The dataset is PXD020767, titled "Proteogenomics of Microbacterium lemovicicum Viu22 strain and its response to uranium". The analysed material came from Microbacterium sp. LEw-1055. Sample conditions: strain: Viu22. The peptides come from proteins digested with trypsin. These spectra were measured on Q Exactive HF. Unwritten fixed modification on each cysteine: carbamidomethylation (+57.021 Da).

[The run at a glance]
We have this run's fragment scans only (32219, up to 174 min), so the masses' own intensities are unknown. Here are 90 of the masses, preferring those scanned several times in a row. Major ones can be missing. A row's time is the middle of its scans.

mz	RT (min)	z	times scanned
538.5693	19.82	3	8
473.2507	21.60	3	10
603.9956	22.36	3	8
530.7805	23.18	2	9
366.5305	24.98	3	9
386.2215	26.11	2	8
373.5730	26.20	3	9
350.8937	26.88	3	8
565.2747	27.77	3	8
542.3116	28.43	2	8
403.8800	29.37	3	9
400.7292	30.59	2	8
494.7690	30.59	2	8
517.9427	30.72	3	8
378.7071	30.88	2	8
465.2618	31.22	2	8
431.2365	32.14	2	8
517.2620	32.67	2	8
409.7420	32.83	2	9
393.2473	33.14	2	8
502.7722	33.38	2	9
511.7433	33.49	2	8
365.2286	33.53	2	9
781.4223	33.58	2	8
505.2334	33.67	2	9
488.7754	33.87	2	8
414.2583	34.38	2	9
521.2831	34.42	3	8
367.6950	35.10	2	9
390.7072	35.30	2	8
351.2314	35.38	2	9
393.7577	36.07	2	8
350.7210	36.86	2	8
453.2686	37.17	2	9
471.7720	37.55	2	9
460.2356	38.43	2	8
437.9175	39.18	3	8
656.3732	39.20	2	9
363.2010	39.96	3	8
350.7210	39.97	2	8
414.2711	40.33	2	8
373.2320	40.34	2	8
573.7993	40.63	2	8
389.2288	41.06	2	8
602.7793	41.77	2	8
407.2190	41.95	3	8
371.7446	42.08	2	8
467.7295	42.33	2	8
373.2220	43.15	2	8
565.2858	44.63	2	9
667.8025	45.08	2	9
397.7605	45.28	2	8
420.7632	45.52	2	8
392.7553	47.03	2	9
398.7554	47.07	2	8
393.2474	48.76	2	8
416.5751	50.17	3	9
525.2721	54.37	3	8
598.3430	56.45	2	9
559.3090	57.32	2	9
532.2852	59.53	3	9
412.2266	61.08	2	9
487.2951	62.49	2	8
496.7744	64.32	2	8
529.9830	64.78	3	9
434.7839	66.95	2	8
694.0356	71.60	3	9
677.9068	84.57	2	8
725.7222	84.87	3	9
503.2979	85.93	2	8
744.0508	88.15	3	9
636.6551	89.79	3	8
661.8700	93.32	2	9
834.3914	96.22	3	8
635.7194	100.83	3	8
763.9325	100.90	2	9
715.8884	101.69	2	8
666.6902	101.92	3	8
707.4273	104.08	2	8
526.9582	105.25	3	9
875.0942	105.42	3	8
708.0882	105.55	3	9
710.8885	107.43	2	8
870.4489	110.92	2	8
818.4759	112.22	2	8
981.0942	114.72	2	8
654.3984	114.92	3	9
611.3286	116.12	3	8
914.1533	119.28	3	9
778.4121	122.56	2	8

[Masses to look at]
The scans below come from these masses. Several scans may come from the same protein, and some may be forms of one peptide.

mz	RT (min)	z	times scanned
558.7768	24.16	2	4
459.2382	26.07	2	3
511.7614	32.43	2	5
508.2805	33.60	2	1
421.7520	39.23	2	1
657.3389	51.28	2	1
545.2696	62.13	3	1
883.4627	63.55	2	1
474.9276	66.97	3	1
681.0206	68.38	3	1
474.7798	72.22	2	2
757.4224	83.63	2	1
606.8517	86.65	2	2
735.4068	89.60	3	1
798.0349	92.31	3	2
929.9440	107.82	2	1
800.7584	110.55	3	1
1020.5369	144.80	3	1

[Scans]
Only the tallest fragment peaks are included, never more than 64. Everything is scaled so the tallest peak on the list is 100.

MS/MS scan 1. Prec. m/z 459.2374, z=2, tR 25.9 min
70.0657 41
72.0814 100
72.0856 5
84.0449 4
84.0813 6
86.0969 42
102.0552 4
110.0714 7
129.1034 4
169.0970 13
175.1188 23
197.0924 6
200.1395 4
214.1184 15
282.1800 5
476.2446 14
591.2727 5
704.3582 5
Match: VNLDATER
Estimated confidence: near certain
Competing matches: none
Peak identities: 175.1188 (y1+); 476.2446 (y4+); 591.2727 (y5+); 704.3582 (y6+); 214.1184 (b2+); 197.0924 (b2-NH3+); 72.0814 (V immonium); 84.0449 (E-H2O immonium); 86.0969 (L/I immonium); 102.0552 (E immonium)

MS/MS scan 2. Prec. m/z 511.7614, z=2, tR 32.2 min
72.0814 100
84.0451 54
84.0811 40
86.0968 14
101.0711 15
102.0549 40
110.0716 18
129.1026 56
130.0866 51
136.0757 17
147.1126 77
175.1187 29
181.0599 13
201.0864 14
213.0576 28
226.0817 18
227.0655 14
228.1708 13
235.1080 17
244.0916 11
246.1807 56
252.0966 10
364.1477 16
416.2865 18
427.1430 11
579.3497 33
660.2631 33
Match: QDAEYAVVK
Estimated confidence: near certain
Competing matches: none
Peak identities: 147.1126 (y1+); 246.1807 (y2+); 416.2865 (y4+); 579.3497 (y5+); 244.0916 (b2+); 129.1026 (y1-H2O+); 130.0866 (y1-NH3+); 228.1708 (y2-H2O+); 226.0817 (b2-H2O+); 227.0655 (b2-NH3+); 427.1430 (b4-NH3+); 660.2631 (b6-H2O+); 101.0711 (a1+); 201.0864 (AE internal); 235.1080 (YA internal); 364.1477 (AEY internal); 72.0814 (V immonium); 84.0451 (E-H2O immonium); 84.0811 (K-NH3 immonium); 102.0549 (E immonium); 136.0757 (Y immonium)

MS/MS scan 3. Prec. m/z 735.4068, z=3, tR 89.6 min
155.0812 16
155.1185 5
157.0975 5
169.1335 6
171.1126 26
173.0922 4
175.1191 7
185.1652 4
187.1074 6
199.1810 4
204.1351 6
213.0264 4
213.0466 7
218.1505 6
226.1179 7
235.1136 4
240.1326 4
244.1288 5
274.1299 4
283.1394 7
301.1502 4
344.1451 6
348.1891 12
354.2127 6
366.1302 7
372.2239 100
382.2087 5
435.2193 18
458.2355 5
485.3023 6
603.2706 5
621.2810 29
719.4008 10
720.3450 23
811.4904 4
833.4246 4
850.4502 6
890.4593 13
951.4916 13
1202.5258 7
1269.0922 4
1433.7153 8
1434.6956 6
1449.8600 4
Match: KAVGDKVILDDVTMSFLPGAK
Estimated confidence: very likely
Competing matches: none
Peak identities: 218.1505 (y2+); 372.2239 (y4+); 485.3023 (y5+); 719.4008 (y7+); 850.4502 (y8+); 951.4916 (y9+); 811.4904 (b8+); 354.2127 (y4-H2O+); 833.4246 (y8-NH3+); 226.1179 (PGA internal); 301.1502 (GDK internal); 344.1451 (LDD internal); 348.1891 (SFL internal)
Likely also present: GISYDVHPGEFLGIVGESGSGK, charge 3, m/z 735.70; its peaks: 171.1126 (b2+); 204.1351 (y2+); 435.2193 (y5+); 621.2810 (y7+); 720.3450 (y8+); 1433.7153 (y15+)

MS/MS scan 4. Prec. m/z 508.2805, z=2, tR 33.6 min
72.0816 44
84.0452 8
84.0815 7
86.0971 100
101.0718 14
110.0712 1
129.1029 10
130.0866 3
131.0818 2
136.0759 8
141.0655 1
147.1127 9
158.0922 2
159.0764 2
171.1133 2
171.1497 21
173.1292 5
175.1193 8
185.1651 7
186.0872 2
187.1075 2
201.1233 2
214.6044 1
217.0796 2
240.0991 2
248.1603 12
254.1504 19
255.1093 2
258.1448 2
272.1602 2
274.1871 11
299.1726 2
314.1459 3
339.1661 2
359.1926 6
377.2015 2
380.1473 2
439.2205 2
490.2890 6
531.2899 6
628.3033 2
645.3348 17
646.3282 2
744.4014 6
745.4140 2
Match: ASLVNGAEVR
Estimated confidence: near certain
Competing matches: none
Peak identities: 175.1193 (y1+); 274.1871 (y2+); 531.2899 (y5+); 645.3348 (y6+); 744.4014 (y7+); 159.0764 (b2+); 272.1602 (b3+); 158.0922 (y1-NH3+); 628.3033 (y6-NH3+); 141.0655 (b2-H2O+); 254.1504 (b3-H2O+); 131.0818 (a2+); 173.1292 (SL-CO internal); 201.1233 (SL internal); 72.0816 (V immonium); 84.0452 (E-H2O immonium); 86.0971 (L/I immonium)

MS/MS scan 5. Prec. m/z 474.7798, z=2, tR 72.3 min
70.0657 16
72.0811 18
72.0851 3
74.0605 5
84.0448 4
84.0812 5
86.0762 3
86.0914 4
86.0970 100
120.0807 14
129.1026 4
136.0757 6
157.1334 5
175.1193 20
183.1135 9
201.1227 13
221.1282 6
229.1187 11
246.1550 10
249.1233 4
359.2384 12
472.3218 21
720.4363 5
Match: LDTFLIAR
Estimated confidence: near certain
Competing matches: none
Peak identities: 175.1193 (y1+); 246.1550 (y2+); 359.2384 (y3+); 472.3218 (y4+); 720.4363 (y6+); 229.1187 (b2+); 201.1227 (a2+); 221.1282 (TF-CO internal); 249.1233 (TF internal); 74.0605 (T immonium); 86.0970 (L/I immonium); 120.0807 (F immonium)

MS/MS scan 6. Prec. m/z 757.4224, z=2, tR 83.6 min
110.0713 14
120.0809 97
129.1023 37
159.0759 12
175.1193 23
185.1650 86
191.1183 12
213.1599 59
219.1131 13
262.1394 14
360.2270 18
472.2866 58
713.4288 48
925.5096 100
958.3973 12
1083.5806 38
Match: LVFAGTPDAAVPSLR
Estimated confidence: near certain
Competing matches: none
Peak identities: 175.1193 (y1+); 472.2866 (y4+); 713.4288 (y7+); 925.5096 (y9+); 1083.5806 (y11+); 213.1599 (b2+); 360.2270 (b3+); 185.1650 (a2+); 159.0759 (GT internal); 191.1183 (FA-CO internal); 219.1131 (FA internal); 120.0809 (F immonium)

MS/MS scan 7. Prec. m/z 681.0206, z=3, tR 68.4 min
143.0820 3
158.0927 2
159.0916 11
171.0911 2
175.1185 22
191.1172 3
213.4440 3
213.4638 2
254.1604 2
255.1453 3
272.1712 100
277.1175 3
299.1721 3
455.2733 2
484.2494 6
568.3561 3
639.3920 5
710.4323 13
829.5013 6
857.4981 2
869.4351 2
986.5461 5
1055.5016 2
Match: RIGQIAAFEADGSLQPDPR
Estimated confidence: near certain
Competing matches: none
Peak identities: 175.1185 (y1+); 272.1712 (y2+); 484.2494 (y4+); 869.4351 (y8+); 1055.5016 (y10+); 455.2733 (b4+); 568.3561 (b5+); 639.3920 (b6+); 710.4323 (b7+); 857.4981 (b8+); 986.5461 (b9+); 158.0927 (y1-NH3+); 254.1604 (y2-H2O+); 255.1453 (y2-NH3+); 829.5013 (a8+); 143.0820 (AA internal); 277.1175 (FE internal); 299.1721 (IGQ internal)

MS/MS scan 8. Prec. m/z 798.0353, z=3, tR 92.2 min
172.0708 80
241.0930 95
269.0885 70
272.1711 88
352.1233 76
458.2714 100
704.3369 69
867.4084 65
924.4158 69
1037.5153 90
Match: GNGGEVDLFHAEEIGYMDVSPR
Estimated confidence: very likely
Competing matches: none
Peak identities: 272.1711 (y2+); 458.2714 (y4+); 704.3369 (y6+); 867.4084 (y7+); 924.4158 (y8+); 1037.5153 (y9+); 172.0708 (b2+); 269.0885 (b4-NH3+)

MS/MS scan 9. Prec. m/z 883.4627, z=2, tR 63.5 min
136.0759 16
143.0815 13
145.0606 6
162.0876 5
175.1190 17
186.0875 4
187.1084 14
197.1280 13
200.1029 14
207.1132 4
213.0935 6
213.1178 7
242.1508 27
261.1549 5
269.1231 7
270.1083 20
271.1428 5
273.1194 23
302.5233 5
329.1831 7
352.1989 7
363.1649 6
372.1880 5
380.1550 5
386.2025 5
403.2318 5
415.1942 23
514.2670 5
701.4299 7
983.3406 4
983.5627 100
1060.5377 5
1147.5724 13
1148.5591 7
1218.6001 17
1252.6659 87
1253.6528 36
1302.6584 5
Match: AAVSGQPGDPNASAAALLR
Estimated confidence: very likely
Competing matches: none
Peak identities: 175.1190 (y1+); 701.4299 (y7+); 983.5627 (y10+); 1252.6659 (y13+); 143.0815 (b2+); 242.1508 (b3+); 329.1831 (b4+); 386.2025 (b5+); 514.2670 (b6+); 145.0606 (SG internal); 186.0875 (GQ internal); 187.1084 (VS internal); 270.1083 (PGD internal); 273.1194 (SGQ internal); 372.1880 (VSGQ internal)

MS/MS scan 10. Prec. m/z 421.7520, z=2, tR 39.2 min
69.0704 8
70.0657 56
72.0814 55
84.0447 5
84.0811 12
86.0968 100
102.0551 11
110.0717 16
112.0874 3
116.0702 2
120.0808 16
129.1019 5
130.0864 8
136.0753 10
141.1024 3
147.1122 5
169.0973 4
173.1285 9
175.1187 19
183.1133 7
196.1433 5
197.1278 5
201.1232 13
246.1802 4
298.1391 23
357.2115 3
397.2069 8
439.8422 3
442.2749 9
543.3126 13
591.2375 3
Match: ISVPAEVK
Estimated confidence: very likely
Competing matches: none
Peak identities: 147.1122 (y1+); 246.1802 (y2+); 543.3126 (y5+); 201.1232 (b2+); 129.1019 (y1-H2O+); 130.0864 (y1-NH3+); 357.2115 (y3-H2O+); 183.1133 (b2-H2O+); 173.1285 (a2+); 141.1024 (PA-CO internal); 169.0973 (PA internal); 197.1278 (VP internal); 298.1391 (PAE internal); 397.2069 (VPAE internal); 70.0657 (P immonium); 72.0814 (V immonium); 84.0447 (E-H2O immonium); 84.0811 (K-NH3 immonium); 86.0968 (L/I immonium); 102.0551 (E immonium)

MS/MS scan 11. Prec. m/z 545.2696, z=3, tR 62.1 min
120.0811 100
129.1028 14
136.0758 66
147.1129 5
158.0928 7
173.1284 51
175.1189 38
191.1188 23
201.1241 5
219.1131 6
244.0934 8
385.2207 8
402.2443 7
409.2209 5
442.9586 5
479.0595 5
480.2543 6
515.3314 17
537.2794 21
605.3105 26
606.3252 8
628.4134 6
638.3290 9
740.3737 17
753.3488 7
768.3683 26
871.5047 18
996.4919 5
Match: RLDYGYLDTGAAYR
Estimated confidence: near certain
Competing matches: none
Peak identities: 175.1189 (y1+); 409.2209 (y3+); 480.2543 (y4+); 537.2794 (y5+); 638.3290 (y6+); 753.3488 (y7+); 385.2207 (b3+); 605.3105 (b5+); 768.3683 (b6+); 996.4919 (b8+); 158.0928 (y1-NH3+); 740.3737 (a6+); 136.0758 (Y immonium)

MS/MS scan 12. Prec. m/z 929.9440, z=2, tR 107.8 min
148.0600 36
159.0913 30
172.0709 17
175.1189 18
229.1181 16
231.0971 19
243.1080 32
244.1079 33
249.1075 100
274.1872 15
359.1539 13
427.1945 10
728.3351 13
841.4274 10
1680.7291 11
Match: WGVEQGAIDAIDINGATE
Estimated confidence: very likely
Competing matches: none
Peak identities: 148.0600 (y1+); 249.1075 (y2+); 244.1079 (b2+); 728.3351 (b7+); 231.0971 (y2-H2O+); 359.1539 (y4-H2O+); 172.0709 (NG internal); 229.1181 (VE internal); 243.1080 (NGA internal); 159.0913 (W immonium)

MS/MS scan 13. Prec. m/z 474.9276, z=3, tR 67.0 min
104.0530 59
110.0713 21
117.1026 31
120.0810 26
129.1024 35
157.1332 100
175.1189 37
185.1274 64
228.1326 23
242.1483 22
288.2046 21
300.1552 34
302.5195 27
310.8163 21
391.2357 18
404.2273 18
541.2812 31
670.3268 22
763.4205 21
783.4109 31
Match: VQLDALLEHTGAR
Estimated confidence: near certain
Competing matches: none
Peak identities: 175.1189 (y1+); 404.2273 (y4+); 541.2812 (y5+); 670.3268 (y6+); 783.4109 (y7+); 228.1326 (b2+); 300.1552 (LDA internal); 110.0713 (H immonium)

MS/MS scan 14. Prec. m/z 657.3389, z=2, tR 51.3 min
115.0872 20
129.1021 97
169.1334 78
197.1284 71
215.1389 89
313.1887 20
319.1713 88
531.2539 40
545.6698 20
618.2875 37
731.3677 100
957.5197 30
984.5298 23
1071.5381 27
Match: ELSGPVLSPDGSR
Estimated confidence: near certain
Competing matches: none
Peak identities: 319.1713 (y3+); 531.2539 (y5+); 618.2875 (y6+); 731.3677 (y7+); 984.5298 (y10+); 1071.5381 (y11+); 215.1389 (a2+); 169.1334 (PV-CO internal); 197.1284 (PV internal)

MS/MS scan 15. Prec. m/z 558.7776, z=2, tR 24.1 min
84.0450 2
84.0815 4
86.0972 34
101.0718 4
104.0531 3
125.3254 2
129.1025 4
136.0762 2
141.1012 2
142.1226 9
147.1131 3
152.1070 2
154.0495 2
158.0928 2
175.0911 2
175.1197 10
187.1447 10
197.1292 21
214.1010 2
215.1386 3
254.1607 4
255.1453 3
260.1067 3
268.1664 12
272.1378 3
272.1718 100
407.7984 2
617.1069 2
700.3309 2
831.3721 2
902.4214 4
Match: LTAMQQGDPR
Estimated confidence: near certain
Competing matches: none
Peak identities: 175.1197 (y1+); 272.1718 (y2+); 700.3309 (y6+); 831.3721 (y7+); 902.4214 (y8+); 215.1386 (b2+); 158.0928 (y1-NH3+); 254.1607 (y2-H2O+); 255.1453 (y2-NH3+); 197.1292 (b2-H2O+); 268.1664 (b3-H2O+); 187.1447 (a2+); 260.1067 (MQ internal); 84.0450 (Q-NH3 immonium); 86.0972 (L/I immonium); 101.0718 (Q immonium); 104.0531 (M immonium)

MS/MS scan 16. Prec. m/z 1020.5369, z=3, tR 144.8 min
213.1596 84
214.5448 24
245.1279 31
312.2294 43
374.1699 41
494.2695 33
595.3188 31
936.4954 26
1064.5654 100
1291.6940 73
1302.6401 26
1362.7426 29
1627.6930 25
Match: VLVLDEPFESVDPVSAANIQDILTGYVR
Estimated confidence: very likely
Competing matches: none
Peak identities: 494.2695 (y4+); 595.3188 (y5+); 1064.5654 (y9+); 1291.6940 (y11+); 1362.7426 (y12+); 213.1596 (b2+); 312.2294 (b3+); 245.1279 (PF internal); 374.1699 (EPF internal)

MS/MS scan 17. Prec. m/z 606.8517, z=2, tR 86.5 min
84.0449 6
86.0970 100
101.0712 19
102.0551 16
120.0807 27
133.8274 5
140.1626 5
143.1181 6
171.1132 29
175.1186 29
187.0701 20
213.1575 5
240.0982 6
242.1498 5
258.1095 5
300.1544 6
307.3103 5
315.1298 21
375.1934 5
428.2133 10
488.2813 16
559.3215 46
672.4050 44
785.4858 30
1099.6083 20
Match: IGEQLIALAER
Estimated confidence: near certain
Competing matches: none
Peak identities: 175.1186 (y1+); 375.1934 (y3+); 488.2813 (y4+); 559.3215 (y5+); 672.4050 (y6+); 785.4858 (y7+); 1099.6083 (y10+); 171.1132 (b2+); 300.1544 (b3+); 428.2133 (b4+); 143.1181 (a2+); 187.0701 (GE internal); 240.0982 (EQ-H2O internal); 242.1498 (QL internal); 258.1095 (EQ internal); 315.1298 (GEQ internal); 84.0449 (E-H2O immonium); 86.0970 (L/I immonium); 101.0712 (Q immonium); 102.0551 (E immonium)

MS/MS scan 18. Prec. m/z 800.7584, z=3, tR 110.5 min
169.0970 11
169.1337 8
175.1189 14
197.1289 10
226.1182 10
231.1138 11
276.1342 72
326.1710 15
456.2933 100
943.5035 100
Match: GAFVPVESTVAGVGSVPAGFDPLAR
Estimated confidence: toss-up
Competing matches: none
Peak identities: 175.1189 (y1+); 456.2933 (y4+); 943.5035 (y9+); 276.1342 (b3+); 169.0970 (PA internal); 169.1337 (VP-CO internal); 197.1289 (VP internal); 226.1182 (PAG internal); 326.1710 (PVE internal)

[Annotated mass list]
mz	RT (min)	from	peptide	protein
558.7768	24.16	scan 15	LTAMQQGDPR	-
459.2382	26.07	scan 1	VNLDATER	-
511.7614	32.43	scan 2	QDAEYAVVK	a variant or close relative of rplJ
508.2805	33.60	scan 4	ASLVNGAEVR	-
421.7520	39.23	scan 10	ISVPAEVK	-
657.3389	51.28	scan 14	ELSGPVLSPDGSR	-
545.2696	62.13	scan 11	RLDYGYLDTGAAYR	-
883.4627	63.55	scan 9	AAVSGQPGDPNASAAALLR	-
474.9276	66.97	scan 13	VQLDALLEHTGAR	-
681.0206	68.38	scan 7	RIGQIAAFEADGSLQPDPR	-
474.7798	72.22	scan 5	LDTFLIAR	-
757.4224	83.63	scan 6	LVFAGTPDAAVPSLR	-
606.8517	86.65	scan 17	IGEQLIALAER	-
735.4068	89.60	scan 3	KAVGDKVILDDVTMSFLPGAK	-
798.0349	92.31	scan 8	GNGGEVDLFHAEEIGYMDVSPR	-
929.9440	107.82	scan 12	WGVEQGAIDAIDINGATE	-
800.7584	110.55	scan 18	GAFVPVESTVAGVGSVPAGFDPLAR (uncertain)	-
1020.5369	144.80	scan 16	VLVLDEPFESVDPVSAANIQDILTGYVR	-